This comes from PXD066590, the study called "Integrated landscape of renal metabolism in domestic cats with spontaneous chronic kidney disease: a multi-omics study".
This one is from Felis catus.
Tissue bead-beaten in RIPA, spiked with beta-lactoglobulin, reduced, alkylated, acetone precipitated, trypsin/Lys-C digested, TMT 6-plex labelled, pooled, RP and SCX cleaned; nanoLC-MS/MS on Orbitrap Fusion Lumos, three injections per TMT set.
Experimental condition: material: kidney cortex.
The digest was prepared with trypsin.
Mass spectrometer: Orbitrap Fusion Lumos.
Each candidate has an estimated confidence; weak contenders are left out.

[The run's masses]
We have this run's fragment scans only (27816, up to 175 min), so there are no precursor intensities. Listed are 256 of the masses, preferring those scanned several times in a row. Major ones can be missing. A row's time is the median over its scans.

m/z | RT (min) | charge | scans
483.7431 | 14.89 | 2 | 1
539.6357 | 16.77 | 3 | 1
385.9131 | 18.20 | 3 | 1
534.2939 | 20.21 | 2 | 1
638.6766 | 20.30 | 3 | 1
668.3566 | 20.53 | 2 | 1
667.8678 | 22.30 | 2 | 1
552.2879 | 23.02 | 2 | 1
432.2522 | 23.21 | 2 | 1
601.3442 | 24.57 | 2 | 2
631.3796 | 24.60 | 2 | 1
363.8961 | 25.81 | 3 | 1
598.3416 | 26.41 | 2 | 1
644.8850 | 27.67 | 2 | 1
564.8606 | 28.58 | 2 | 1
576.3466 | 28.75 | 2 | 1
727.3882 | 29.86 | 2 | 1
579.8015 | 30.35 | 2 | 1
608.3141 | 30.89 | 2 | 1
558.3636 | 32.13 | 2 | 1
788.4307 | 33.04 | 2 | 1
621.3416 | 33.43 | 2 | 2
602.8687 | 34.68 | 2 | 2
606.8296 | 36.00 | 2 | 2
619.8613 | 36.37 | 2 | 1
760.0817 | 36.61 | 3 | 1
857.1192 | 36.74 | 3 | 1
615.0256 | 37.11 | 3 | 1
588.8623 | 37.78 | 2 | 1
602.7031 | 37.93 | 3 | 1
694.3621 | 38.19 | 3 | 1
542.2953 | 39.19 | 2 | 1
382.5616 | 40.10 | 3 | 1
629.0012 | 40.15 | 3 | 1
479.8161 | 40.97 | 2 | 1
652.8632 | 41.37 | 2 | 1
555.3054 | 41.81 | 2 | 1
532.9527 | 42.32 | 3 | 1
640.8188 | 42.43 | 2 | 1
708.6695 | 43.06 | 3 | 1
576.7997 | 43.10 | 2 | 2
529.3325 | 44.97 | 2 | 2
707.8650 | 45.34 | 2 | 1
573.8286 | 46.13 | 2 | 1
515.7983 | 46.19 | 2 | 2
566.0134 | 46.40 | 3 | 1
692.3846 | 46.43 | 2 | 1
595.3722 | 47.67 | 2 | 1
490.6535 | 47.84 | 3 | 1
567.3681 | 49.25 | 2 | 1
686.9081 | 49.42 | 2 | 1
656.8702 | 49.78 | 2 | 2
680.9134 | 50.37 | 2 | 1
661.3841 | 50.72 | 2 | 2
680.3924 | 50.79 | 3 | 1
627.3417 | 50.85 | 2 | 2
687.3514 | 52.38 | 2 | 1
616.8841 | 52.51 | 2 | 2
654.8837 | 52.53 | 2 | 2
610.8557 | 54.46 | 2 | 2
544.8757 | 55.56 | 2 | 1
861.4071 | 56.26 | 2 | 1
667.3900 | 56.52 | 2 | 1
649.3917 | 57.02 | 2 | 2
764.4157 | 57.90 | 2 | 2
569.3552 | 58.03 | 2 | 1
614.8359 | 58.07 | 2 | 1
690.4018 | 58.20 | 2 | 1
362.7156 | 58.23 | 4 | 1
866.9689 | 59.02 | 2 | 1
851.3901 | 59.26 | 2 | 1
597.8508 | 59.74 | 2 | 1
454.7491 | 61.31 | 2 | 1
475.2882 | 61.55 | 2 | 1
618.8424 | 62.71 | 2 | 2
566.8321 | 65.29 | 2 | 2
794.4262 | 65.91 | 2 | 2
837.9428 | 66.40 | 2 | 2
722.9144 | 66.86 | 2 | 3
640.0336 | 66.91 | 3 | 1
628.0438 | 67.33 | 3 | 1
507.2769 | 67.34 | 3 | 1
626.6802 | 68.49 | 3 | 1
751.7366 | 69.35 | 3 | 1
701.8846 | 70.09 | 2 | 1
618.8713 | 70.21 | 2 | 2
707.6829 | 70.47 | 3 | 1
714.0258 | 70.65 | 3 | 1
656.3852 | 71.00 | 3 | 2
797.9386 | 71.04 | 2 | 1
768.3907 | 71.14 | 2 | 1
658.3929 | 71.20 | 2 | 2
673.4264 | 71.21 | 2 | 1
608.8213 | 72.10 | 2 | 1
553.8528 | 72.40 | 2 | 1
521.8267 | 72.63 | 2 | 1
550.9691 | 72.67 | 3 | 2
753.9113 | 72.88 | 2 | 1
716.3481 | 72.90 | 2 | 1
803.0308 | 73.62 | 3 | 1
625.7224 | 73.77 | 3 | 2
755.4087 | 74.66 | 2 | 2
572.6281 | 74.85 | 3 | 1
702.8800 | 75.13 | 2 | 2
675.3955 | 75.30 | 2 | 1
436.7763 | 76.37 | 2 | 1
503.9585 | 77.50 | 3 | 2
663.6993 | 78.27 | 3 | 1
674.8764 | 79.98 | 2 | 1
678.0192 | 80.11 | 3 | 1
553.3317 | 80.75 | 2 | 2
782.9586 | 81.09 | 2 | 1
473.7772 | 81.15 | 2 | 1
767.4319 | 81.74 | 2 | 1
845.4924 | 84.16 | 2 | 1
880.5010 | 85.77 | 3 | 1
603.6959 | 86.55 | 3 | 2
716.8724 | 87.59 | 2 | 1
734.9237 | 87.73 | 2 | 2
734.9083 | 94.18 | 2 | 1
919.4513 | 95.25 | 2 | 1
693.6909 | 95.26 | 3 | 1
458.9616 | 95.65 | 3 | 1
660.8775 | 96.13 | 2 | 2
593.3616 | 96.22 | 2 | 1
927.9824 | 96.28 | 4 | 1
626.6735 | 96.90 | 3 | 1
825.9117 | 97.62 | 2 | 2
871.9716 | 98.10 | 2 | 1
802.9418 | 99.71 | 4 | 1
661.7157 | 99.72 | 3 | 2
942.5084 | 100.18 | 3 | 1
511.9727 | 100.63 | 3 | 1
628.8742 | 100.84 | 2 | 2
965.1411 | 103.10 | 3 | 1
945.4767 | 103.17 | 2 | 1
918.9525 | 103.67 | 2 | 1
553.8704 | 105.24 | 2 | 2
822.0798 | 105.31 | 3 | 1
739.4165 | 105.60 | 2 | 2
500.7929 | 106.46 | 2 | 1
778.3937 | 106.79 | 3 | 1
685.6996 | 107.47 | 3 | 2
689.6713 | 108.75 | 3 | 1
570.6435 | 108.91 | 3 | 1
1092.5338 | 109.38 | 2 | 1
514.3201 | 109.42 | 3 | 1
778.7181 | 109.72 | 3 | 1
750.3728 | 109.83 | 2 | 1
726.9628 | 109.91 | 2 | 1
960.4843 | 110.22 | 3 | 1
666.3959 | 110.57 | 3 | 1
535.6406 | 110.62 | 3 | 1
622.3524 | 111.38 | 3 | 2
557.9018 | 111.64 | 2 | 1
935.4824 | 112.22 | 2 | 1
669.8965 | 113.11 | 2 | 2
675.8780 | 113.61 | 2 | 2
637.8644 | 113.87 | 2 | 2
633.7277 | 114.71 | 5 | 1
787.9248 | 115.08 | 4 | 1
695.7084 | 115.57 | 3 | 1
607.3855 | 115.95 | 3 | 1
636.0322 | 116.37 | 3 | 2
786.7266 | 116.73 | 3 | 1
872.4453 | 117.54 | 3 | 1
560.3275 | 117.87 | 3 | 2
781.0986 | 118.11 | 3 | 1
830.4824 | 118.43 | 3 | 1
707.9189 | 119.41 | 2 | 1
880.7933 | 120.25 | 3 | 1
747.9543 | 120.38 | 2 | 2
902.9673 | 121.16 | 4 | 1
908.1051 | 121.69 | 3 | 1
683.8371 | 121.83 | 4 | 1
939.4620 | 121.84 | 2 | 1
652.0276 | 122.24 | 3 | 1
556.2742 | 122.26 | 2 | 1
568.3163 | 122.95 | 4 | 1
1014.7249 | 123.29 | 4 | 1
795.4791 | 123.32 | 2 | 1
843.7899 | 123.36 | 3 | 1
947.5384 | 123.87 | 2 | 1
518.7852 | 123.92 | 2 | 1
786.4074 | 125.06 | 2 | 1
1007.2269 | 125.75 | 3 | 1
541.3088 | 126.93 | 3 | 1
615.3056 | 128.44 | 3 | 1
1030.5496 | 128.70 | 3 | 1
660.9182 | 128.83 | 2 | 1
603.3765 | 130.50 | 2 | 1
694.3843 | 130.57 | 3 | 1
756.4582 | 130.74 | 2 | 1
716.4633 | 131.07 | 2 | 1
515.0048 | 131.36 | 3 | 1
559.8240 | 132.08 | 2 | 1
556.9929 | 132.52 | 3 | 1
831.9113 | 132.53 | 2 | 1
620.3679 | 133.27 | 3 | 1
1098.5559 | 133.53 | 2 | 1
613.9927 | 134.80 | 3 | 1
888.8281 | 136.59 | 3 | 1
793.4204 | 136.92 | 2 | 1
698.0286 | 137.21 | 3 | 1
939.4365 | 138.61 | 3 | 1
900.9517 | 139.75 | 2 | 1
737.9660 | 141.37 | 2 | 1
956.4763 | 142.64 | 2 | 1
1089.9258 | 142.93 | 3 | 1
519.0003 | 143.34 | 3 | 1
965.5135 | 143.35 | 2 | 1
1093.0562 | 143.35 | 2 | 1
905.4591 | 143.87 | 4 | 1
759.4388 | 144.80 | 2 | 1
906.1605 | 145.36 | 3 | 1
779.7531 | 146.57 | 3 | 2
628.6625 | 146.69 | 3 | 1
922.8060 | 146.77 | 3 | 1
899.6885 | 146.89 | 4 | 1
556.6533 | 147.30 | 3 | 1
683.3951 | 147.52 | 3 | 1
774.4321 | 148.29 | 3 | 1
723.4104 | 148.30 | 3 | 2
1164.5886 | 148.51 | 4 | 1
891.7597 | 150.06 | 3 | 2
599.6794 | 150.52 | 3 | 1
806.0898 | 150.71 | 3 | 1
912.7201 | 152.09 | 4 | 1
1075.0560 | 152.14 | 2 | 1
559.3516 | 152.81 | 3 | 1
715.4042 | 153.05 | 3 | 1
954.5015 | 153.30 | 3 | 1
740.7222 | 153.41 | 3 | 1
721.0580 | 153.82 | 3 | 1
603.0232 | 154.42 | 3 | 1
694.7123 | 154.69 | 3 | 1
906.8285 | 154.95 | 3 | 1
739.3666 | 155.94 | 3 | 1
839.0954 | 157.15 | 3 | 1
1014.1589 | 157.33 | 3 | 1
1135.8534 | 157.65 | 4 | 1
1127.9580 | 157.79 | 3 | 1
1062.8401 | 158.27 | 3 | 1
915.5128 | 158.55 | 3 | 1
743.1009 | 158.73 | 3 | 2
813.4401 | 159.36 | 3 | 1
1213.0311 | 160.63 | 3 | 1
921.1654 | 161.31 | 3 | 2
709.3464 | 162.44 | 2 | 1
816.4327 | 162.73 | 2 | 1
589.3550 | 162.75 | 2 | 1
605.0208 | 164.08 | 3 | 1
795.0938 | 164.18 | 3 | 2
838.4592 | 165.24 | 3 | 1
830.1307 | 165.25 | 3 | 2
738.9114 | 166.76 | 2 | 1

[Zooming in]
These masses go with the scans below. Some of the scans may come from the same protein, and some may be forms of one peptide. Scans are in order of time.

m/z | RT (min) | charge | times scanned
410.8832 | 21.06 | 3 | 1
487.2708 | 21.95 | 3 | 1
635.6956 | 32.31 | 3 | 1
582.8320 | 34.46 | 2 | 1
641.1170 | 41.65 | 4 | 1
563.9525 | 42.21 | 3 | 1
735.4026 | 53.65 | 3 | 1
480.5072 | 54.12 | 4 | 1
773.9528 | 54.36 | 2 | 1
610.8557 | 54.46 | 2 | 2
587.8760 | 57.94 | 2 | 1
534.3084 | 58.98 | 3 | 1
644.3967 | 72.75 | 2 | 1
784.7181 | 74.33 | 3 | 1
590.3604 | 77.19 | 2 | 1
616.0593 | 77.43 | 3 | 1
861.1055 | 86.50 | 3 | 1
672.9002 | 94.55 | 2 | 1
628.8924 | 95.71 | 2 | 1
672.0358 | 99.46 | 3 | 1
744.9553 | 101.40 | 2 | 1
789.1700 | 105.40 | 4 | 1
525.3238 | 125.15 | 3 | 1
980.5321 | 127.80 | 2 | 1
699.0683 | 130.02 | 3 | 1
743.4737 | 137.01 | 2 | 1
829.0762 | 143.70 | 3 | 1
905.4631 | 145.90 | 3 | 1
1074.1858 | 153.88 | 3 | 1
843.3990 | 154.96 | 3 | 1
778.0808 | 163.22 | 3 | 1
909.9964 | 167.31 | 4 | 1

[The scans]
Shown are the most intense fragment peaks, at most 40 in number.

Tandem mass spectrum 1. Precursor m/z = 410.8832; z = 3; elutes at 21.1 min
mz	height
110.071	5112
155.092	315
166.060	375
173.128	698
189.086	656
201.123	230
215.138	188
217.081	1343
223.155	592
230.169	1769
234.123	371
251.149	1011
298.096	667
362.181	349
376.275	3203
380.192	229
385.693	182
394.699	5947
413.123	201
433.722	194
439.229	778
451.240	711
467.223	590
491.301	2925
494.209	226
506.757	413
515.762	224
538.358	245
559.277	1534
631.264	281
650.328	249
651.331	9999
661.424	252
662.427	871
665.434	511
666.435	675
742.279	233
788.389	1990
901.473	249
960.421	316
Ion assignments:
376.275 → y1 +K[TMT6plex]
491.301 → y2 +D
651.331 → y3 +C[Carbamidomethyl]
788.389 → y4 +H
394.699 → y4²⁺
901.473 → y5 +L
451.240 → y5²⁺
515.762 → y6²⁺ +E
559.277 → y7²⁺ +S
201.123 → b2 +LS
385.693 → y4-H2O²⁺
506.757 → y6-H2O²⁺
173.128 → a2
189.086 → int SE-CO
217.081 → int SE
223.155 → int LH-CO
251.149 → int LH
298.096 → int HC[Carbamidomethyl]
362.181 → int ELH-H2O
380.192 → int ELH
413.123 → int HC[Carbamidomethyl]D
467.223 → int SELH
110.071 → imm. H
230.169 → tag ion
Putative peptide: LSELHC[Carbamidomethyl]DK[TMT6plex] - very high, 99%

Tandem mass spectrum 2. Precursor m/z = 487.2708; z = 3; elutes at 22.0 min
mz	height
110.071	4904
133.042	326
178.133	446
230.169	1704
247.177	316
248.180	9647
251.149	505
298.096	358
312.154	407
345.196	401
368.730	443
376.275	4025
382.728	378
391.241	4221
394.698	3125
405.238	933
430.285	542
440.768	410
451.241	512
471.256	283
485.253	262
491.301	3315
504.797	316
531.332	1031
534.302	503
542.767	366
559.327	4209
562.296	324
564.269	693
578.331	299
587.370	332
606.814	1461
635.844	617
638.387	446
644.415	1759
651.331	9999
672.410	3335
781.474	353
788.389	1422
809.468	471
Compared with scan 1, this peptide measures about 229.16 Da heavier. Shared peaks include that scan's y1, y2, y3, y4, y4²⁺ and y5²⁺. Shifted by that mass: that scan's b2 to 430.285.
Ion assignments:
376.275 → y1 +K[TMT6plex]
491.301 → y2 +D
651.331 → y3 +C[Carbamidomethyl]
788.389 → y4 +H
394.698 → y4²⁺
451.241 → y5²⁺ +L
430.285 → b2 +[TMT6plex]-LS
559.327 → b3 +E
672.410 → b4 +L
809.468 → b5 +H
405.238 → b5²⁺
485.253 → b6²⁺ +C[Carbamidomethyl]
542.767 → b7²⁺ +D
531.332 → a3
644.415 → a4
781.474 → a5
251.149 → int LH
298.096 → int HC[Carbamidomethyl]
110.071 → imm. H
133.042 → imm. C(cam)
230.169 → tag ion
Putative peptide: [TMT6plex]-LSELHC[Carbamidomethyl]DK[TMT6plex] - very high, 99%

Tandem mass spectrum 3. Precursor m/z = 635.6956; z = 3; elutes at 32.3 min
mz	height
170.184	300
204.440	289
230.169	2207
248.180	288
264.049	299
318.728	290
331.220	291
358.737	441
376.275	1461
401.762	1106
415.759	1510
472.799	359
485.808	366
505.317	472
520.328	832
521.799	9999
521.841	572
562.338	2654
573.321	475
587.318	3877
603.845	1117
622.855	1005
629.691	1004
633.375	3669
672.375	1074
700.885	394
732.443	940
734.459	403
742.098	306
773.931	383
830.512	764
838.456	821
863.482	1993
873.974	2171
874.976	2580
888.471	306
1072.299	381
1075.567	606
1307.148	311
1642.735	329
Ion assignments:
376.275 → y1 +K[TMT6plex]
505.317 → y2 +E
562.338 → y3 +G
633.375 → y4 +A
732.443 → y5 +V
863.482 → y6 +M
1075.567 → y8 +PD
773.931 → y10²⁺ +K[TMT6plex]N
358.737 → b2²⁺ +[TMT6plex]-EK[TMT6plex]
830.512 → b3 +N
415.759 → b3²⁺
521.799 → b5²⁺ +PD
587.318 → b6²⁺ +M
672.375 → b8²⁺ +VA
700.885 → b9²⁺ +G
331.220 → a1
629.691 → prec-H2O³⁺
230.169 → tag ion
Putative peptide: [TMT6plex]-EK[TMT6plex]NPDMVAGEK[TMT6plex] - very high, 99%

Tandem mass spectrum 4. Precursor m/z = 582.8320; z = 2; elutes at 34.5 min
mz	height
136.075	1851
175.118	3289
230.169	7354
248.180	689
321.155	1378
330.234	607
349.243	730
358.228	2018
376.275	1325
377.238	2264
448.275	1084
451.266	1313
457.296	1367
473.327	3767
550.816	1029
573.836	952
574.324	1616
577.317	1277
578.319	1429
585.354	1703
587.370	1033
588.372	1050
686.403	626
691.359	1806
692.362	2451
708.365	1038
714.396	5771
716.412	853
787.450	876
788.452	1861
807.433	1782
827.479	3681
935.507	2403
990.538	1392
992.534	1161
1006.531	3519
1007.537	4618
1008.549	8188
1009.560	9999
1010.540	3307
Ion assignments:
175.118 → y1 +R
451.266 → y3 +LY
708.365 → y5 +QE
807.433 → y6 +V
358.228 → b1 +[TMT6plex]-Q
457.296 → b2 +V
585.354 → b3 +Q
714.396 → b4 +E
827.479 → b5 +L
990.538 → b6 +Y
321.155 → y2-NH3
330.234 → a1
686.403 → a4
136.075 → imm. Y
230.169 → tag ion
Putative peptide: [TMT6plex]-QVQELYR - very high, 99%

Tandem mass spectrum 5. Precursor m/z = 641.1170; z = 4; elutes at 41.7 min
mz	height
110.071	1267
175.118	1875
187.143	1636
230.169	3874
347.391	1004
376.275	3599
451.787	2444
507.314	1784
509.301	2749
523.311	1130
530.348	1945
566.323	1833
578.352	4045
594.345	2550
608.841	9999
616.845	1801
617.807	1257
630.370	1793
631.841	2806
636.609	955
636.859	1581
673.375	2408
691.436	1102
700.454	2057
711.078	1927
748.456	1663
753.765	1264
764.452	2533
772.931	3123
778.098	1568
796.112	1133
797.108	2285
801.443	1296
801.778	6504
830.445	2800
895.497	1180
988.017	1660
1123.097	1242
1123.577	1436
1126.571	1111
Ion assignments:
175.118 → y1 +R
608.841 → y8²⁺
772.931 → y11²⁺ +NTI
830.445 → y12²⁺ +D
988.017 → y15²⁺ +LSD
451.787 → b4²⁺
509.301 → b5²⁺ +D
566.323 → b6²⁺ +N
616.845 → b7²⁺ +T
630.370 → b11³⁺
711.078 → b13³⁺ +EI
753.765 → b14³⁺ +Q
636.609 → prec-H2O⁴⁺
636.859 → prec-NH3⁴⁺
230.169 → tag ion
Putative peptide: [TMT6plex]-K[TMT6plex]LSDDNTIGK[TMT6plex]EEIQQR - very high, 99%

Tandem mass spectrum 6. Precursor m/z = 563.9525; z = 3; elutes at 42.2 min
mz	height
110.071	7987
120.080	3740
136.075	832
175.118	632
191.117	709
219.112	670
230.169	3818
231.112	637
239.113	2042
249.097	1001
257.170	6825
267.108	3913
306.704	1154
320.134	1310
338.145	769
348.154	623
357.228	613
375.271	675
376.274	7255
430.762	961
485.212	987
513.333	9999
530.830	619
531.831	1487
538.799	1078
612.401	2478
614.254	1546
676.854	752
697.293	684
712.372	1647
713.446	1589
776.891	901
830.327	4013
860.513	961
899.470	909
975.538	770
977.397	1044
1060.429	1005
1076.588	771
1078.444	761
Ion assignments:
376.274 → y1 +K[TMT6plex]
513.333 → y2 +H
257.170 → y2²⁺
612.401 → y3 +V
306.704 → y3²⁺
713.446 → y4 +T
357.228 → y4²⁺
860.513 → y5 +F
430.762 → y5²⁺
975.538 → y6 +D
1076.588 → y7 +T
538.799 → y7²⁺
676.854 → y9²⁺ +FE
712.372 → y10²⁺ +A
776.891 → y11²⁺ +E
267.108 → b2 +HE
338.145 → b3 +A
485.212 → b4 +F
614.254 → b5 +E
830.327 → b7 +TD
977.397 → b8 +F
1078.444 → b9 +T
249.097 → b2-H2O
320.134 → b3-H2O
697.293 → b6-H2O
1060.429 → b9-H2O
239.113 → a2
191.117 → int AF-CO
219.112 → int AF
348.154 → int EAF
110.071 → imm. H
120.080 → imm. F
230.169 → tag ion
Putative peptide: HEAFETDFTVHK[TMT6plex] - very high, 99%

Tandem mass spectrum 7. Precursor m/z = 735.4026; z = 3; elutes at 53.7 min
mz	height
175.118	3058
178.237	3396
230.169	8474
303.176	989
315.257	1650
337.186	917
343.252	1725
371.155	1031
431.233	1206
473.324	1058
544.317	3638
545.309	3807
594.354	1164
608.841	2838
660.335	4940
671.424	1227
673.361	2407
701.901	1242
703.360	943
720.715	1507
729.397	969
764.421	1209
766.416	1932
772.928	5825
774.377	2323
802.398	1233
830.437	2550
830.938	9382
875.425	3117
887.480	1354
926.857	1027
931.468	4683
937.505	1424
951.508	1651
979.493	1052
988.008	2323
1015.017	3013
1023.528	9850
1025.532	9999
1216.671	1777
Relative to scan 5, the neutral mass is about 357.25 Da lighter. Recurring here: scan 5's y1, y8²⁺, y11²⁺ and y12²⁺.
Ion assignments:
175.118 → y1 +R
303.176 → y2 +Q
431.233 → y3 +Q
544.317 → y4 +I
673.361 → y5 +E
337.186 → y5²⁺
802.398 → y6 +E
1216.671 → y8 +GK[TMT6plex]
608.841 → y8²⁺
772.928 → y11²⁺ +NTI
830.437 → y12²⁺ +D
931.468 → y14²⁺ +SD
343.252 → b1 +[TMT6plex]-L
545.309 → b3 +SD
660.335 → b4 +D
774.377 → b5 +N
875.425 → b6 +T
701.901 → b9²⁺ +IGK[TMT6plex]
766.416 → b10²⁺ +E
830.938 → b11²⁺ +E
887.480 → b12²⁺ +I
951.508 → b13²⁺ +Q
764.421 → y11-NH3²⁺
315.257 → a1
729.397 → prec-H2O³⁺
230.169 → tag ion
Putative peptide: [TMT6plex]-LSDDNTIGK[TMT6plex]EEIQQR - very high, 99%

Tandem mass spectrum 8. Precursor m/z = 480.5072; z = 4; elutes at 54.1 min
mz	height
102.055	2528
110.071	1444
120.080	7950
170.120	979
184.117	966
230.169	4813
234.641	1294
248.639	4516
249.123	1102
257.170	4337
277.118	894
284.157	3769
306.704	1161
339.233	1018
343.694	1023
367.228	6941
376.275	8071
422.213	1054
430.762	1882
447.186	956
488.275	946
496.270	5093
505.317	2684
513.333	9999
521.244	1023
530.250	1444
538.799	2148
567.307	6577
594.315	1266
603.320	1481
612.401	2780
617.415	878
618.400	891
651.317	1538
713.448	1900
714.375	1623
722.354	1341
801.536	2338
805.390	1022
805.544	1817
Relative to scan 6, this peptide measures about 229.16 Da heavier. The peaks in common include that scan's y1, y2, y2²⁺, y3, y3²⁺, y4, y5²⁺ and y7²⁺. Moved by the same mass: that scan's b2 to 496.270, b3 to 567.307, b4 to 714.375.
Ion assignments:
376.275 → y1 +K[TMT6plex]
513.333 → y2 +H
257.170 → y2²⁺
612.401 → y3 +V
306.704 → y3²⁺
713.448 → y4 +T
430.762 → y5²⁺ +F
488.275 → y6²⁺ +D
538.799 → y7²⁺ +T
603.320 → y8²⁺ +E
367.228 → b1 +[TMT6plex]-H
184.117 → b1²⁺
496.270 → b2 +E
248.639 → b2²⁺
567.307 → b3 +A
284.157 → b3²⁺
714.375 → b4 +F
422.213 → b5²⁺ +E
530.250 → b7²⁺ +TD
594.315 → y8-H2O²⁺
521.244 → b7-H2O²⁺
339.233 → a1
249.123 → int FT
277.118 → int FE
102.055 → imm. E
110.071 → imm. H
120.080 → imm. F
230.169 → tag ion
Putative peptide: [TMT6plex]-HEAFETDFTVHK[TMT6plex] - very high, 99%

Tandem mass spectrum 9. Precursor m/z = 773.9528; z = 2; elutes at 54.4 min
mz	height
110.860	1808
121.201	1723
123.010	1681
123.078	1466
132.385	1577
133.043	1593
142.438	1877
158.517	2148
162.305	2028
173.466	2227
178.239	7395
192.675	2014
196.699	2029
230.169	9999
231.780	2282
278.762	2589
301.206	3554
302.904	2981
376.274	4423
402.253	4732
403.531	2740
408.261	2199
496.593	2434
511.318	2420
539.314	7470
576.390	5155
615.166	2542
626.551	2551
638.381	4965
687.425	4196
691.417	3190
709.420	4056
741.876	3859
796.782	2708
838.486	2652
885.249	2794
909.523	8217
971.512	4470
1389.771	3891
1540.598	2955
Ion assignments:
376.274 → y1 +K[TMT6plex]
576.390 → y3 +SL
691.417 → y4 +D
838.486 → y5 +F
909.523 → y6 +A
301.206 → b1 +[TMT6plex]-A
402.253 → b2 +T
539.314 → b3 +H
638.381 → b4 +V
709.420 → b5 +A
971.512 → b7 +FD
511.318 → a3
230.169 → tag ion
Putative peptide: [TMT6plex]-ATHVAFDSLK[TMT6plex] - very high, 99%

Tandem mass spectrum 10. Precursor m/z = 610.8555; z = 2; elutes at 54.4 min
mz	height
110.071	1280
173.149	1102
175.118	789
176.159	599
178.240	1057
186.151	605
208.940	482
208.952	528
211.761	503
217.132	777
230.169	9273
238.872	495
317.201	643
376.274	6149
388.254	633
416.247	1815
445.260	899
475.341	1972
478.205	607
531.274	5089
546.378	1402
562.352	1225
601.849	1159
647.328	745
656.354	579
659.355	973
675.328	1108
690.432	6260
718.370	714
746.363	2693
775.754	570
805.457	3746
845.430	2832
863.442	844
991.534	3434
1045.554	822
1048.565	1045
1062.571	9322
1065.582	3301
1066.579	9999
Ion assignments:
376.274 → y1 +K[TMT6plex]
475.341 → y2 +V
546.378 → y3 +A
690.432 → y5 +GS
805.457 → y6 +D
416.247 → b1 +[TMT6plex]-W
531.274 → b2 +D
675.328 → b4 +GS
746.363 → b5 +A
845.430 → b6 +V
388.254 → a1
647.328 → a4
718.370 → a5
601.849 → prec-H2O²⁺
230.169 → tag ion
Putative peptide: [TMT6plex]-WDGSAVK[TMT6plex] - very high, 99%

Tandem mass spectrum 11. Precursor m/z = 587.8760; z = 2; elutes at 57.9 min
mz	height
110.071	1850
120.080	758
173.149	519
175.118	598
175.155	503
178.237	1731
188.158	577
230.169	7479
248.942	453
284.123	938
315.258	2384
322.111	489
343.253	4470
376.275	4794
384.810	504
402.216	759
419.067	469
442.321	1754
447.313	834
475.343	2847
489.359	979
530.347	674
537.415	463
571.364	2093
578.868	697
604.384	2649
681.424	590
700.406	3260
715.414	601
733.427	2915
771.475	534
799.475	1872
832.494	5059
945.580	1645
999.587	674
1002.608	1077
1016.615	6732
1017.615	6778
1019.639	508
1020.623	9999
Ion assignments: no assignments
Putative peptide: no peptide assigned

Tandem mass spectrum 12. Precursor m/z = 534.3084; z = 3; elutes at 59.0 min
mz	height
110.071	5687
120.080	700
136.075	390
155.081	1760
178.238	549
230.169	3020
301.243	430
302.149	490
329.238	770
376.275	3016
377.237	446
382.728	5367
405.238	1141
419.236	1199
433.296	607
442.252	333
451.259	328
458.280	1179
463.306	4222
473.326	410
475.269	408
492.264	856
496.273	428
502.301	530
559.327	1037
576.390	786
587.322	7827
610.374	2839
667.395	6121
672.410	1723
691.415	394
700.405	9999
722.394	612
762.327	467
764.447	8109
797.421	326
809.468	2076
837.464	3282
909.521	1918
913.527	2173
Ion assignments:
376.275 → y1 +K[TMT6plex]
463.306 → y2 +S
610.374 → y3 +F
667.395 → y4 +G
764.447 → y5 +P
382.728 → y5²⁺
451.259 → y6²⁺ +H
329.238 → b1 +[TMT6plex]-V
458.280 → b2 +E
587.322 → b3 +E
700.405 → b4 +L
837.464 → b5 +H
419.236 → b5²⁺
496.273 → b7²⁺ +PG
442.252 → y6-H2O²⁺
301.243 → a1
559.327 → a3
672.410 → a4
809.468 → a5
155.081 → int PG
302.149 → int PGF
110.071 → imm. H
120.080 → imm. F
230.169 → tag ion
Putative peptide: [TMT6plex]-VEELHPGFSK[TMT6plex] - very high, 99%

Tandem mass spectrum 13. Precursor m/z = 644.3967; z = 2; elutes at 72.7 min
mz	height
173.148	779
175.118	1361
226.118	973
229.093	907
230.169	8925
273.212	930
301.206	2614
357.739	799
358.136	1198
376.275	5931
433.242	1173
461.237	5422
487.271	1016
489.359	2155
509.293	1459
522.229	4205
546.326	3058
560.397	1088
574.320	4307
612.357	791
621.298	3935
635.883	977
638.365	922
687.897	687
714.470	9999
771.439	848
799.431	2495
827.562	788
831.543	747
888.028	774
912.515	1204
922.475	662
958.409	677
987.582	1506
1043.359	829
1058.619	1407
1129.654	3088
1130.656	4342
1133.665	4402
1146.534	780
Ion assignments:
376.275 → y1 +K[TMT6plex]
489.359 → y2 +I
714.470 → y4 +PQ
357.739 → y4²⁺
987.582 → y6 +C[Carbamidomethyl]L
301.206 → b1 +[TMT6plex]-A
461.237 → b2 +C[Carbamidomethyl]
574.320 → b3 +L
799.431 → b5 +PQ
912.515 → b6 +I
273.212 → a1
433.242 → a2
546.326 → a3
771.439 → a5
635.883 → prec-NH3²⁺
226.118 → int PQ
230.169 → tag ion
Putative peptide: [TMT6plex]-AC[Carbamidomethyl]LPQIK[TMT6plex] - very high, 99%

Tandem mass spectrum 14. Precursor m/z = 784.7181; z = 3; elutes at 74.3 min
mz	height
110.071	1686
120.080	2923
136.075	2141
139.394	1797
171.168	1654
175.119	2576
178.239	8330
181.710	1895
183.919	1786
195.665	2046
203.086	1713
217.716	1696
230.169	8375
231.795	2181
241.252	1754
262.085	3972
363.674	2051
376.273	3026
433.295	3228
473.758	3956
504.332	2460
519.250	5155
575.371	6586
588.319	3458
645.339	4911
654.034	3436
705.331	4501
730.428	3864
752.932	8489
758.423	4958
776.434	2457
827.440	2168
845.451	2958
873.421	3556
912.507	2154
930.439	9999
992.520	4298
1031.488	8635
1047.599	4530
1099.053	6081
Ion assignments:
175.119 → y1 +R
519.250 → y5
705.331 → y6 +W
873.421 → y8 +PA
930.439 → y9 +G
1031.488 → y10 +T
588.319 → b3 +K[TMT6plex]DD
645.339 → b4 +G
758.423 → b5 +I
845.451 → b6 +S
992.520 → b7 +F
827.440 → b6-H2O
730.428 → a5
120.080 → imm. F
230.169 → tag ion
Putative peptide: K[TMT6plex]DDGISFSNQTGPAWAGSER - very high, 99%

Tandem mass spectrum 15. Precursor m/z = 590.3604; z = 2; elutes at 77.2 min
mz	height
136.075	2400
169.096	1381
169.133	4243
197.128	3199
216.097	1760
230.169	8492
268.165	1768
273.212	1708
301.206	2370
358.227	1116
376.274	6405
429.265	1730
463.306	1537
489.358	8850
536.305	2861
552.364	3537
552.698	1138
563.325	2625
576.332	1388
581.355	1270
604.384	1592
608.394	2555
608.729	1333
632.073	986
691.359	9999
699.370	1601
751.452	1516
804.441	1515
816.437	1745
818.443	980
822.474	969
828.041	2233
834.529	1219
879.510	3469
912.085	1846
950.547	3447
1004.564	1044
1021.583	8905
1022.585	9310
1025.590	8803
Ion assignments:
376.274 → y1 +K[TMT6plex]
489.358 → y2 +L
604.384 → y3 +D
751.452 → y4 +F
879.510 → y6 +GA
301.206 → b1 +[TMT6plex]-A
358.227 → b2 +G
429.265 → b3 +A
576.332 → b4 +F
691.359 → b5 +D
804.441 → b6 +L
273.212 → a1
581.355 → prec-H2O²⁺
230.169 → tag ion
Putative peptide: [TMT6plex]-AGAFDLK[TMT6plex] - very high, 99%

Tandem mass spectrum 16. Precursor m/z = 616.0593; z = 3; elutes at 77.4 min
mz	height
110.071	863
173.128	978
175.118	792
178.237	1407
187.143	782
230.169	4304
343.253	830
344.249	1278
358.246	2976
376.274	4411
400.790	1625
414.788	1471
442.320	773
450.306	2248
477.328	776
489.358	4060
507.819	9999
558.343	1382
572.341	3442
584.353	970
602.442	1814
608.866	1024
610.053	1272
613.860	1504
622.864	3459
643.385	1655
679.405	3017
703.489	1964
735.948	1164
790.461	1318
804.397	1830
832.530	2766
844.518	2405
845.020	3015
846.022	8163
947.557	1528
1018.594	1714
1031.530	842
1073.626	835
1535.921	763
Ion assignments:
376.274 → y1 +K[TMT6plex]
489.358 → y2 +L
602.442 → y3 +L
703.489 → y4 +T
832.530 → y5 +E
947.557 → y6 +D
1018.594 → y7 +A
358.246 → b2²⁺ +[TMT6plex]-K[TMT6plex]Q
414.788 → b3²⁺ +L
450.306 → b4²⁺ +A
507.819 → b5²⁺ +D
572.341 → b6²⁺ +E
622.864 → b7²⁺ +T
679.405 → b8²⁺ +L
735.948 → b9²⁺ +L
613.860 → b7-H2O²⁺
610.053 → prec-H2O³⁺
230.169 → tag ion
Putative peptide: [TMT6plex]-K[TMT6plex]QLADETLLK[TMT6plex] - very high, 99%

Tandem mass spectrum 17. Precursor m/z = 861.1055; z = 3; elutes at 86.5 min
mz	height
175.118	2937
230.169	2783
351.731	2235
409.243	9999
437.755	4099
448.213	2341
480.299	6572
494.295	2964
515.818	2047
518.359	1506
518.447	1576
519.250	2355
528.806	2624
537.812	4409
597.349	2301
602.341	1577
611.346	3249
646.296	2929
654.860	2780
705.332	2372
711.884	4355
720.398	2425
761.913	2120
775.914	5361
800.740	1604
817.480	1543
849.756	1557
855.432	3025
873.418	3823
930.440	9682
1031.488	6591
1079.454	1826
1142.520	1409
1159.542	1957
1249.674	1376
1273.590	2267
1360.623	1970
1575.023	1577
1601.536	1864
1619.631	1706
Relative to scan 14, this peptide measures about 229.16 Da heavier. The peaks in common include scan 14's y1, y5, y6, y8, y9 and y10. Shifted by that mass: that scan's b3 to 817.480.
Ion assignments:
175.118 → y1 +R
448.213 → y4 +GSE
519.250 → y5 +A
705.332 → y6 +W
873.418 → y8 +PA
930.440 → y9 +G
1031.488 → y10 +T
1159.542 → y11 +Q
1273.590 → y12 +N
1360.623 → y13 +S
351.731 → b2²⁺ +[TMT6plex]-K[TMT6plex]D
817.480 → b3 +D
409.243 → b3²⁺
437.755 → b4²⁺ +G
494.295 → b5²⁺ +I
537.812 → b6²⁺ +S
611.346 → b7²⁺ +F
654.860 → b8²⁺ +S
711.884 → b9²⁺ +N
775.914 → b10²⁺ +Q
1142.520 → y11-NH3
528.806 → b6-H2O²⁺
602.341 → b7-H2O²⁺
855.432 → prec-NH3³⁺
230.169 → tag ion
Putative peptide: [TMT6plex]-K[TMT6plex]DDGISFSNQTGPAWAGSER - very high, 99%

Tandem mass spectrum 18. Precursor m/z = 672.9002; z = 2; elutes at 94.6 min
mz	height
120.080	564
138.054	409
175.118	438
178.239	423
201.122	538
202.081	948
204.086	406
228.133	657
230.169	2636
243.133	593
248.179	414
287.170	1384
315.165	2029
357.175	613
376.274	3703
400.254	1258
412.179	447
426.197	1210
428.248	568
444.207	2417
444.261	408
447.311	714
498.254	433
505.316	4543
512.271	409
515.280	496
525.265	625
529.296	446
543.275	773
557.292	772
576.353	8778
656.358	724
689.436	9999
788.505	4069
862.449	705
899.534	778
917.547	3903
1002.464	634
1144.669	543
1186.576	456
Ion assignments:
376.274 → y1 +K[TMT6plex]
505.316 → y2 +E
576.353 → y3 +A
689.436 → y4 +L
788.505 → y5 +V
917.547 → y6 +E
1144.669 → y9 +GGL
201.122 → b2 +IS
315.165 → b4 +GG
428.248 → b5 +L
557.292 → b6 +E
656.358 → b7 +V
899.534 → y6-H2O
287.170 → a4
400.254 → a5
529.296 → a6
202.081 → int SGG
228.133 → int GGL
243.133 → int LE
357.175 → int GGLE
230.169 → tag ion
Putative peptide: ISGGLEVLAEK[TMT6plex] - very high, 99%

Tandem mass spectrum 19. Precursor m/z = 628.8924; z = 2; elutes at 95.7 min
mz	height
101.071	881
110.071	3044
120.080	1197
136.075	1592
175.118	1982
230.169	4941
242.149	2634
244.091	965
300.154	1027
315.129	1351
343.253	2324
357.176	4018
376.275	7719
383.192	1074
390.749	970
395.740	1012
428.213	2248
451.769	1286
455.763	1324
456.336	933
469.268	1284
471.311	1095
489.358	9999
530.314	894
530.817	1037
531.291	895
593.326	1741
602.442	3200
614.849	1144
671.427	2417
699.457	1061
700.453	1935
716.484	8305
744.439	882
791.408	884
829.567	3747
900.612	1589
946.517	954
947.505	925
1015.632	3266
Ion assignments:
376.275 → y1 +K[TMT6plex]
489.358 → y2 +L
602.442 → y3 +I
716.484 → y4 +N
829.567 → y5 +I
900.612 → y6 +A
1015.632 → y7 +D
242.149 → b2 +LQ
357.176 → b3 +D
428.213 → b4 +A
699.457 → y4-NH3
244.091 → int QD
300.154 → int DAI
315.129 → int QDA
101.071 → imm. Q
230.169 → tag ion
Putative peptide: LQDAINILK[TMT6plex] - very high, 99%

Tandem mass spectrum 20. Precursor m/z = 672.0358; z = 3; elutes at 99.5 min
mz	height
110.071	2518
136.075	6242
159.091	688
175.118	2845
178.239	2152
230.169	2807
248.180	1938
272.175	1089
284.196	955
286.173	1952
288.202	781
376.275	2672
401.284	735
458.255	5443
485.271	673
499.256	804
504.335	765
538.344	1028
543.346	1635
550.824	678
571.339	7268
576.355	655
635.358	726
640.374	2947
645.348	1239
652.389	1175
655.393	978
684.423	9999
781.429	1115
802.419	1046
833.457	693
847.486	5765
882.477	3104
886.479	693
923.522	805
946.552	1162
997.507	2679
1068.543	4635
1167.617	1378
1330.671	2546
Ion assignments:
175.118 → y1 +R
288.202 → y2 +I
401.284 → y3 +L
538.344 → y4 +H
652.389 → y5 +N
781.429 → y6 +E
882.477 → y7 +T
997.507 → y8 +D
499.256 → y8²⁺
1068.543 → y9 +A
1167.617 → y10 +V
1330.671 → y11 +Y
458.255 → b2 +[TMT6plex]-NN
571.339 → b3 +I
684.423 → b4 +I
847.486 → b5 +Y
946.552 → b6 +V
635.358 → y5-NH3
543.346 → a3
110.071 → imm. H
136.075 → imm. Y
230.169 → tag ion
Putative peptide: [TMT6plex]-NNIIYVADTENHLIR - very high, 99%

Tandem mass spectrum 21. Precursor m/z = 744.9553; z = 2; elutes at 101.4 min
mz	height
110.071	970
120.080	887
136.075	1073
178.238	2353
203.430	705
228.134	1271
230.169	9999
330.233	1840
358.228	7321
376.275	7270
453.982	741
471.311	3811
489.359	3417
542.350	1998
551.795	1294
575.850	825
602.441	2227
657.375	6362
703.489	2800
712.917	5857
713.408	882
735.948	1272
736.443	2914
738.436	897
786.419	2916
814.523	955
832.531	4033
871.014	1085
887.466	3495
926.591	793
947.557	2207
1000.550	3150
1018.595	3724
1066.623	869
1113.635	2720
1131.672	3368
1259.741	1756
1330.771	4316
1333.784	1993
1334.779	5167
Against scan 16, this peptide measures about 357.26 Da lighter. Shared peaks include scan 16's y1, y2, y3, y4, y5, y6 and y7.
Ion assignments:
376.275 → y1 +K[TMT6plex]
489.359 → y2 +L
602.441 → y3 +L
703.489 → y4 +T
832.531 → y5 +E
947.557 → y6 +D
1018.595 → y7 +A
1131.672 → y8 +L
358.228 → b1 +[TMT6plex]-Q
471.311 → b2 +L
542.350 → b3 +A
657.375 → b4 +D
786.419 → b5 +E
887.466 → b6 +T
1000.550 → b7 +L
1113.635 → b8 +L
814.523 → y5-H2O
330.233 → a1
735.948 → prec-H2O²⁺
736.443 → prec-NH3²⁺
230.169 → tag ion
Putative peptide: [TMT6plex]-QLADETLLK[TMT6plex] - very high, 99%

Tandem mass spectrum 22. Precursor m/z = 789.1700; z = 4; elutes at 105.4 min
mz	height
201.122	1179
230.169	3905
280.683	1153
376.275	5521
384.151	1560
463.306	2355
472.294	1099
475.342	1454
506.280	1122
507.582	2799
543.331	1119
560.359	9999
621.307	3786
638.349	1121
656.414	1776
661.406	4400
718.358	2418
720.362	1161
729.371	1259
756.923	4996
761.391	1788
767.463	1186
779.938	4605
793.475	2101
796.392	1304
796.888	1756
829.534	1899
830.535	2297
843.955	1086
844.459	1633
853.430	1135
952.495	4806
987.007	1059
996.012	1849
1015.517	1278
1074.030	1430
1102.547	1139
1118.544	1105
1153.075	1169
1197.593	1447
Ion assignments:
376.275 → y1 +K[TMT6plex]
463.306 → y2 +S
560.359 → y3 +P
280.683 → y3²⁺
661.406 → y4 +T
472.294 → b2 +[TMT6plex]-LE
543.331 → b3 +A
656.414 → b4 +I
1015.517 → b7 +EDD
1102.547 → b8 +S
779.938 → b10²⁺ +VK[TMT6plex]
844.459 → b11²⁺ +E
952.495 → b13²⁺ +TD
996.012 → b14²⁺ +S
1197.593 → b19²⁺
987.007 → b14-H2O²⁺
1074.030 → b16-H2O²⁺
1153.075 → b18-H2O²⁺
201.122 → int VT
230.169 → tag ion
Putative peptide: [TMT6plex]-LEAIEDDSVK[TMT6plex]ETDSSSASAVTPSK[TMT6plex] - very high, 99%

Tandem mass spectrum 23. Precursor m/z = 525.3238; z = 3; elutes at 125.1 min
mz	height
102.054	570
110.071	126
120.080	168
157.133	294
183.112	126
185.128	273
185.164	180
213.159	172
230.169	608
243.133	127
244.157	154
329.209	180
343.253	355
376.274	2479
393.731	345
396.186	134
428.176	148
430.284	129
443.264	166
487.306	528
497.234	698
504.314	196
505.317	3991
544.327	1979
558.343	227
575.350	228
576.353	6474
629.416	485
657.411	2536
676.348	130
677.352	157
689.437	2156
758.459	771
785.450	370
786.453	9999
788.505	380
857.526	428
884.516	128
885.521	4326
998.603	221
Relative to scan 18, this peptide measures about 229.16 Da heavier. Recurring here: scan 18's y1, y2, y3, y4 and y5. Shifted by that mass: that scan's b2 to 430.284, b4 to 544.327, b5 to 657.411, b6 to 786.453, b7 to 885.521.
Ion assignments:
376.274 → y1 +K[TMT6plex]
505.317 → y2 +E
576.353 → y3 +A
689.437 → y4 +L
788.505 → y5 +V
343.253 → b1 +[TMT6plex]-I
430.284 → b2 +S
487.306 → b3 +G
544.327 → b4 +G
657.411 → b5 +L
786.453 → b6 +E
885.521 → b7 +V
998.603 → b8 +L
244.157 → y2-H2O²⁺
558.343 → y3-H2O
629.416 → a5
758.459 → a6
857.526 → a7
157.133 → int LA-CO
185.128 → int LA
185.164 → int VL-CO
213.159 → int VL
243.133 → int LE
102.054 → imm. E
230.169 → tag ion
Putative peptide: [TMT6plex]-ISGGLEVLAEK[TMT6plex] - very high, 99%

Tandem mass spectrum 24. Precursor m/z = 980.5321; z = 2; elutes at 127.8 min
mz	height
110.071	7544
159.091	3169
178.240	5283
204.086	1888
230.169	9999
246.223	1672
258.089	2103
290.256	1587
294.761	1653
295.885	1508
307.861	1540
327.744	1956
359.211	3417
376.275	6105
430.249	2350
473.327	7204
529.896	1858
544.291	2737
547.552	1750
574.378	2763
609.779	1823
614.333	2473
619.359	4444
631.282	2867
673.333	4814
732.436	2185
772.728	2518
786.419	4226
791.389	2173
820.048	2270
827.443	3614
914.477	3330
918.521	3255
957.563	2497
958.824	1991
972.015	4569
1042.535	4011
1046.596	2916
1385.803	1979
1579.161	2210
Ion assignments:
376.275 → y1 +K[TMT6plex]
619.359 → y3 +NE
732.436 → y4 +I
918.521 → y5 +W
359.211 → b1 +[TMT6plex]-E
430.249 → b2 +A
544.291 → b3 +N
673.333 → b4 +E
786.419 → b5 +L
914.477 → b6 +Q
1042.535 → b7 +Q
972.015 → prec-NH3²⁺
159.091 → imm. W
230.169 → tag ion
Putative peptide: [TMT6plex]-EANELQQWINEK[TMT6plex] - very high, 99%

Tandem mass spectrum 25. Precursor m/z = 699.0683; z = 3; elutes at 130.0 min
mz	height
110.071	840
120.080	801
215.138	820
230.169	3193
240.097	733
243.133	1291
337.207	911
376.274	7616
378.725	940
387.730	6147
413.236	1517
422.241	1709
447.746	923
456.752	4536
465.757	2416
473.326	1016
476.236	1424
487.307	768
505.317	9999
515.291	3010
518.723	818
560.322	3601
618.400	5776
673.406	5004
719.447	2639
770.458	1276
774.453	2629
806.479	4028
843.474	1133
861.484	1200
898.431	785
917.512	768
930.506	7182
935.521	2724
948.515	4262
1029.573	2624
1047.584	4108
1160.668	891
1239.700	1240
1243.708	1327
Ion assignments:
376.274 → y1 +K[TMT6plex]
505.317 → y2 +E
618.400 → y3 +L
719.447 → y4 +T
806.479 → y5 +S
935.521 → y6 +E
560.322 → b3 +[TMT6plex]-TTQ
673.406 → b4 +L
774.453 → b5 +T
861.484 → b6 +S
948.515 → b7 +S
1047.584 → b8 +V
1160.668 → b9 +L
487.307 → y2-H2O
917.512 → y6-H2O
843.474 → b6-H2O
930.506 → b7-H2O
1029.573 → b8-H2O
215.138 → int LT
243.133 → int LE
230.169 → tag ion
Putative peptide: [TMT6plex]-TTQLTSSVLESTLEK[TMT6plex] - very high, 99%

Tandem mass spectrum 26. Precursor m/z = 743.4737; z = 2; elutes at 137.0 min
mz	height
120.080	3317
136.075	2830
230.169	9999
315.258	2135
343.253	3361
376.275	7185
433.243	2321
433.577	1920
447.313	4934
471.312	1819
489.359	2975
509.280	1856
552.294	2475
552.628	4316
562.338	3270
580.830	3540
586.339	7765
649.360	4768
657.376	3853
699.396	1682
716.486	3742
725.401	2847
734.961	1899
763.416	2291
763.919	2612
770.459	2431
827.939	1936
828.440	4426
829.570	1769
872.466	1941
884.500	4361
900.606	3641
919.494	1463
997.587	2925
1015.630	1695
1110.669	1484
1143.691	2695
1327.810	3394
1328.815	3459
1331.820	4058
Compared with scan 19, the neutral mass is about 229.16 Da heavier. Shared peaks include scan 19's y1, y2, y4, y5, y6 and y7. Shifted by that mass: that scan's b2 to 471.312, b3 to 586.339, b4 to 657.376.
Ion assignments:
376.275 → y1 +K[TMT6plex]
489.359 → y2 +L
716.486 → y4 +NI
829.570 → y5 +I
900.606 → y6 +A
1015.630 → y7 +D
1143.691 → y8 +Q
343.253 → b1 +[TMT6plex]-L
471.312 → b2 +Q
586.339 → b3 +D
657.376 → b4 +A
770.459 → b5 +I
884.500 → b6 +N
997.587 → b7 +I
1110.669 → b8 +L
315.258 → a1
734.961 → prec-NH3²⁺
230.169 → tag ion
Putative peptide: [TMT6plex]-LQDAINILK[TMT6plex] - very high, 99%

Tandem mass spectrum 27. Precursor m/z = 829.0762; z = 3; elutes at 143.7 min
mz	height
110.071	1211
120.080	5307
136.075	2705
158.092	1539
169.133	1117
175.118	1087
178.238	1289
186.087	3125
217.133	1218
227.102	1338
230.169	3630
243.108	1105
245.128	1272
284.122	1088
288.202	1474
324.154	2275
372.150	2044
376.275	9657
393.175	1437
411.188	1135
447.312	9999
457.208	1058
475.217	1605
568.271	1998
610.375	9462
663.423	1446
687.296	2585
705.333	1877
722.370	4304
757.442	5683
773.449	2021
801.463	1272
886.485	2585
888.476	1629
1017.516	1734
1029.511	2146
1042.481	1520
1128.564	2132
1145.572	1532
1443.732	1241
Ion assignments:
376.275 → y1 +K[TMT6plex]
447.312 → y2 +A
610.375 → y3 +Y
757.442 → y4 +F
886.485 → y5 +E
1443.732 → y10
722.370 → y10²⁺
186.087 → b2 +NA
243.108 → b3 +G
372.150 → b4 +E
568.271 → b6 +PV
1042.481 → b10
158.092 → a2
217.133 → int PF-CO
227.102 → int EP
245.128 → int PF
284.122 → int GEP
324.154 → int EPP
411.188 → int PPES
475.217 → int PFTE
687.296 → int PPESFE
120.080 → imm. F
136.075 → imm. Y
230.169 → tag ion
Putative peptide: NAGEPVPFTEPPESFEFYAK[TMT6plex] - very high, 99%

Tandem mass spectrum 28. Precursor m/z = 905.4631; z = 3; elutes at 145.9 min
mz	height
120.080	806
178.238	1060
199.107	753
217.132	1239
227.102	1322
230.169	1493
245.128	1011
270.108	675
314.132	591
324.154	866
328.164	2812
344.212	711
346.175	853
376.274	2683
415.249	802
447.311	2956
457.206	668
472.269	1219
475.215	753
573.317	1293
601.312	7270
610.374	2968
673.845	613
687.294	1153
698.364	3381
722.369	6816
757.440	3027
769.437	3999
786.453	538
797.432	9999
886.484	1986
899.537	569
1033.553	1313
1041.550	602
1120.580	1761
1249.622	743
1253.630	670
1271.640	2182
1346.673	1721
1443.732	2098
Relative to scan 27, the neutral mass is about 229.16 Da heavier. Recurring here: scan 27's y1, y2, y3, y4, y5, y10 and y10²⁺. Shifted by that mass: that scan's b2 to 415.249, b3 to 472.269, b4 to 601.312, b6 to 797.432, b10 to 1271.640.
Ion assignments:
376.274 → y1 +K[TMT6plex]
447.311 → y2 +A
610.374 → y3 +Y
757.440 → y4 +F
886.484 → y5 +E
1033.553 → y6 +F
1120.580 → y7 +S
1249.622 → y8 +E
1346.673 → y9 +P
673.845 → y9²⁺
1443.732 → y10 +P
722.369 → y10²⁺
344.212 → b1 +[TMT6plex]-N
415.249 → b2 +A
472.269 → b3 +G
601.312 → b4 +E
698.364 → b5 +P
797.432 → b6 +V
1041.550 → b8 +PF
1271.640 → b10 +TE
1253.630 → b10-H2O
573.317 → a4
769.437 → a6
199.107 → int EP-CO
217.132 → int PF-CO
227.102 → int EP
245.128 → int PF
314.132 → int PES
324.154 → int EPP
328.164 → int PFT-H2O
346.175 → int PFT
475.215 → int PFTE
687.294 → int PPESFE
120.080 → imm. F
230.169 → tag ion
Putative peptide: [TMT6plex]-NAGEPVPFTEPPESFEFYAK[TMT6plex] - very high, 99%

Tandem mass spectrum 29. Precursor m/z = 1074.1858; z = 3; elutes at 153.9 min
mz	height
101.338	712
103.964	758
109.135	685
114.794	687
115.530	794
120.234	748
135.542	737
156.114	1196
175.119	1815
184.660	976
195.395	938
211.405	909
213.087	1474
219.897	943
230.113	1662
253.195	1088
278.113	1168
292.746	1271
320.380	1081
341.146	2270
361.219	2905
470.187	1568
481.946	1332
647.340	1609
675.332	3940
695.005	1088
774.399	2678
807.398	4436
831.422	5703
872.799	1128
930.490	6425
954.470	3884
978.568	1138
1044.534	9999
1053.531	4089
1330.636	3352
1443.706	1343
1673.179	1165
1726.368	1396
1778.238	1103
Ion assignments:
175.119 → y1 +R
361.219 → y3 +SV
807.398 → y7
954.470 → y8 +F
1053.531 → y9 +V
1330.636 → y11 +NY
675.332 → b4
774.399 → b5 +V
831.422 → b6 +G
930.490 → b7 +V
1044.534 → b8 +N
230.113 → y4-NH3²⁺
647.340 → a4
213.087 → int PD
278.113 → int NY
341.146 → int PDQ
470.187 → int PDQE
Putative peptide: [TMT6plex]-AMNEVGVNPDQETYINYVFPSFDSVR - high, 90%

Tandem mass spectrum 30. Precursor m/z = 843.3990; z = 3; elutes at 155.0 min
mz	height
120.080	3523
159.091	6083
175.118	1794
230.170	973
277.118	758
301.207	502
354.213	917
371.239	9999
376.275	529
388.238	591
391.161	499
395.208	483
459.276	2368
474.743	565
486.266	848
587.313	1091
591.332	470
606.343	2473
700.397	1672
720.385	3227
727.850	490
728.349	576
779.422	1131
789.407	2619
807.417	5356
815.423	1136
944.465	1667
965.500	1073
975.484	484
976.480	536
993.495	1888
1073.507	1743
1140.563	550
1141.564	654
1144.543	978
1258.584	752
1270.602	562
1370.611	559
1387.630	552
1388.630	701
Ion assignments:
175.118 → y1 +R
371.239 → y3 +PV
486.266 → y4 +D
587.313 → y5 +T
700.397 → y6 +L
815.423 → y7 +D
944.465 → y8 +E
1073.507 → y9 +E
1144.543 → y10 +A
1258.584 → y11 +N
1387.630 → y12 +E
301.207 → b1 +[TMT6plex]-A
388.238 → b2 +S
459.276 → b3 +A
606.343 → b4 +F
720.385 → b5 +N
807.417 → b6 +S
993.495 → b7 +W
1140.563 → b8 +F
354.213 → y3-NH3
1370.611 → y12-NH3
789.407 → b6-H2O
975.484 → b7-H2O
779.422 → a6
965.500 → a7
277.118 → int FE
391.161 → int FEN
120.080 → imm. F
159.091 → imm. W
230.170 → tag ion
976.480 → b7-H2O iso1
1141.564 → b8 iso1
1388.630 → y12 iso1
Putative peptide: [TMT6plex]-ASAFNSWFENAEEDLTDPVR as its M+1 isotope - moderate, 70%

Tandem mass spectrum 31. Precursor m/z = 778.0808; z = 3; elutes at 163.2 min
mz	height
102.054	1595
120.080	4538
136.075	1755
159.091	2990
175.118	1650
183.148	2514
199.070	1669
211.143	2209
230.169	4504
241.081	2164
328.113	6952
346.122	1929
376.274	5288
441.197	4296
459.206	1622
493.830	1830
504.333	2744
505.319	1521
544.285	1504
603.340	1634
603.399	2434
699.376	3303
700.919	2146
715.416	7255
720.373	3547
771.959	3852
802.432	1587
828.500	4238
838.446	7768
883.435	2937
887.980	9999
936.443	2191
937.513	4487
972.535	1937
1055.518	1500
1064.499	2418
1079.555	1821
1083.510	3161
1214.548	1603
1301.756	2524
Ion assignments:
175.118 → y1 +R
493.830 → y6²⁺
1301.756 → y9 +AED
700.919 → y10²⁺ +V
838.446 → y12²⁺ +C[Carbamidomethyl]D
887.980 → y13²⁺ +V
937.513 → y14²⁺ +V
346.122 → b3 +[Acetyl]-SES
459.206 → b4 +L
1079.555 → b17²⁺
241.081 → b2-H2O
328.113 → b3-H2O
441.197 → b4-H2O
102.054 → a1
230.169 → tag ion
Putative peptide: [Acetyl]-SESLVVC[Carbamidomethyl]DVAEDLVEK[TMT6plex]LR - high, 90%

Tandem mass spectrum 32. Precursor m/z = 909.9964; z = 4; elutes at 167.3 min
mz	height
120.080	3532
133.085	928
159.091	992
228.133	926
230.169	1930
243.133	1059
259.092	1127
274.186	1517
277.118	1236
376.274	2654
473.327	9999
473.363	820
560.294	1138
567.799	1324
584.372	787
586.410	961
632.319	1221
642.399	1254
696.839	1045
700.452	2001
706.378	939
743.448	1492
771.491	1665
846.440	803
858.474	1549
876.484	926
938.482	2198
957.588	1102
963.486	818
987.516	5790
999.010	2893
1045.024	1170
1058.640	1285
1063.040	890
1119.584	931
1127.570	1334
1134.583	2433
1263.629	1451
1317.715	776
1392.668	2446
Ion assignments:
376.274 → y1 +K[TMT6plex]
473.327 → y2 +P
586.410 → y3 +L
700.452 → y4 +N
771.491 → y5 +A
957.588 → y7 +SV
1058.640 → y8 +T
642.399 → b4
743.448 → b5 +T
858.474 → b6 +D
987.516 → b7 +E
1134.583 → b8 +F
1263.629 → b9 +E
1392.668 → b10 +E
228.133 → int IN
243.133 → int EL
259.092 → int EE
277.118 → int EF
120.080 → imm. F
230.169 → tag ion
Putative peptide: [TMT6plex]-IEGLTDEFEELEFLSTINVGLTSVANLPK[TMT6plex] - very high, 99%

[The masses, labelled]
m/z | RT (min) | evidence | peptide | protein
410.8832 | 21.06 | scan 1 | LSELHC[Carbamidomethyl]DK[TMT6plex] | HBB (or a close relative)
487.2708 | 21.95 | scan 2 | [TMT6plex]-LSELHC[Carbamidomethyl]DK[TMT6plex] | HBB (or a close relative)
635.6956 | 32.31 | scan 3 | [TMT6plex]-EK[TMT6plex]NPDMVAGEK[TMT6plex] | EIF2S2
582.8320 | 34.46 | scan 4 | [TMT6plex]-QVQELYR | SPTAN1
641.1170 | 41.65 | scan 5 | [TMT6plex]-K[TMT6plex]LSDDNTIGK[TMT6plex]EEIQQR | SPTAN1
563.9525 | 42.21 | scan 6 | HEAFETDFTVHK[TMT6plex] | SPTAN1
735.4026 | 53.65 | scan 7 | [TMT6plex]-LSDDNTIGK[TMT6plex]EEIQQR | SPTAN1
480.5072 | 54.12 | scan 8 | [TMT6plex]-HEAFETDFTVHK[TMT6plex] | SPTAN1
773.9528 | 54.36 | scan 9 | [TMT6plex]-ATHVAFDSLK[TMT6plex] | AGPAT5
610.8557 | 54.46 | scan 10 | [TMT6plex]-WDGSAVK[TMT6plex] | SPCS2
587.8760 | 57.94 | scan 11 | unknown | -
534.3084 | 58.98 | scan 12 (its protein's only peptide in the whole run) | [TMT6plex]-VEELHPGFSK[TMT6plex] | RMDN2 (rests on one peptide)
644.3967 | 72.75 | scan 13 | [TMT6plex]-AC[Carbamidomethyl]LPQIK[TMT6plex] | CPNE3
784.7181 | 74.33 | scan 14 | K[TMT6plex]DDGISFSNQTGPAWAGSER | EIF2S2
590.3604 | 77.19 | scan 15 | [TMT6plex]-AGAFDLK[TMT6plex] | ALAD
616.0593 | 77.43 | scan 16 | [TMT6plex]-K[TMT6plex]QLADETLLK[TMT6plex] | LMNB1
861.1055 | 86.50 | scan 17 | [TMT6plex]-K[TMT6plex]DDGISFSNQTGPAWAGSER | EIF2S2
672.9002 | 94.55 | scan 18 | ISGGLEVLAEK[TMT6plex] | ANP32A
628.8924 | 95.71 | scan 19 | LQDAINILK[TMT6plex] | LRPPRC
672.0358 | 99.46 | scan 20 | [TMT6plex]-NNIIYVADTENHLIR | NHLRC2
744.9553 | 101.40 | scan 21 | [TMT6plex]-QLADETLLK[TMT6plex] | LMNB1
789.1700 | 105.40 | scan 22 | [TMT6plex]-LEAIEDDSVK[TMT6plex]ETDSSSASAVTPSK[TMT6plex] | USP14
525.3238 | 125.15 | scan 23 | [TMT6plex]-ISGGLEVLAEK[TMT6plex] | ANP32A
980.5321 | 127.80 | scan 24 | [TMT6plex]-EANELQQWINEK[TMT6plex] | SPTAN1
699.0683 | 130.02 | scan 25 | [TMT6plex]-TTQLTSSVLESTLEK[TMT6plex] | LRPPRC
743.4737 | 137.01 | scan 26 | [TMT6plex]-LQDAINILK[TMT6plex] | LRPPRC
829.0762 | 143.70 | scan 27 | NAGEPVPFTEPPESFEFYAK[TMT6plex] | LRPPRC
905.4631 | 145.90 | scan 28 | [TMT6plex]-NAGEPVPFTEPPESFEFYAK[TMT6plex] | LRPPRC
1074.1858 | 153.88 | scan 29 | [TMT6plex]-AMNEVGVNPDQETYINYVFPSFDSVR | LRPPRC
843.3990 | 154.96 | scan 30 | [TMT6plex]-ASAFNSWFENAEEDLTDPVR as its M+1 isotope (uncertain) | SPTAN1, if the peptide is right
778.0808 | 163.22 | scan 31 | [Acetyl]-SESLVVC[Carbamidomethyl]DVAEDLVEK[TMT6plex]LR | GMFB
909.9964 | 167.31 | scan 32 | [TMT6plex]-IEGLTDEFEELEFLSTINVGLTSVANLPK[TMT6plex] | ANP32A

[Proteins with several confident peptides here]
- Scans 3, 14 and 17: 2 peptides of Eukaryotic translation initiation factor 2 subunit 2 (EIF2S2, A0ABI8A9Q1). These scans cover residues 234-253 and 270-280 of its 414 residues.
- Scans 4, 5, 6, 7, 8 and 24: 5 peptides of Spectrin alpha, non-erythrocytic 1 (SPTAN1, A0ABI8AFX9). These scans cover residues 1068-1074, 1099-1110, 1829-1844 and 1912-1923 of its 2472 residues. Scan 30 may belong here too.
- Scans 16 and 21: 2 peptides of Lamin B1 (LMNB1, A0ABI7YM16). These scans cover residues 182-191 of its 586 residues.
- Scans 18, 23 and 32: 2 peptides of Acidic leucine-rich nuclear phosphoprotein 32 family member (ANP32A, A0ABI7Z2A4). These scans cover residues 111-139 and 153-163 of its 326 residues.
- Scans 19, 25, 26, 27, 28 and 29: 4 peptides of PROP1-like PPR domain-containing protein (LRPPRC, A0ABI7XU63). These scans cover residues 464-489, 666-680, 774-782 and 1375-1394 of its 1404 residues.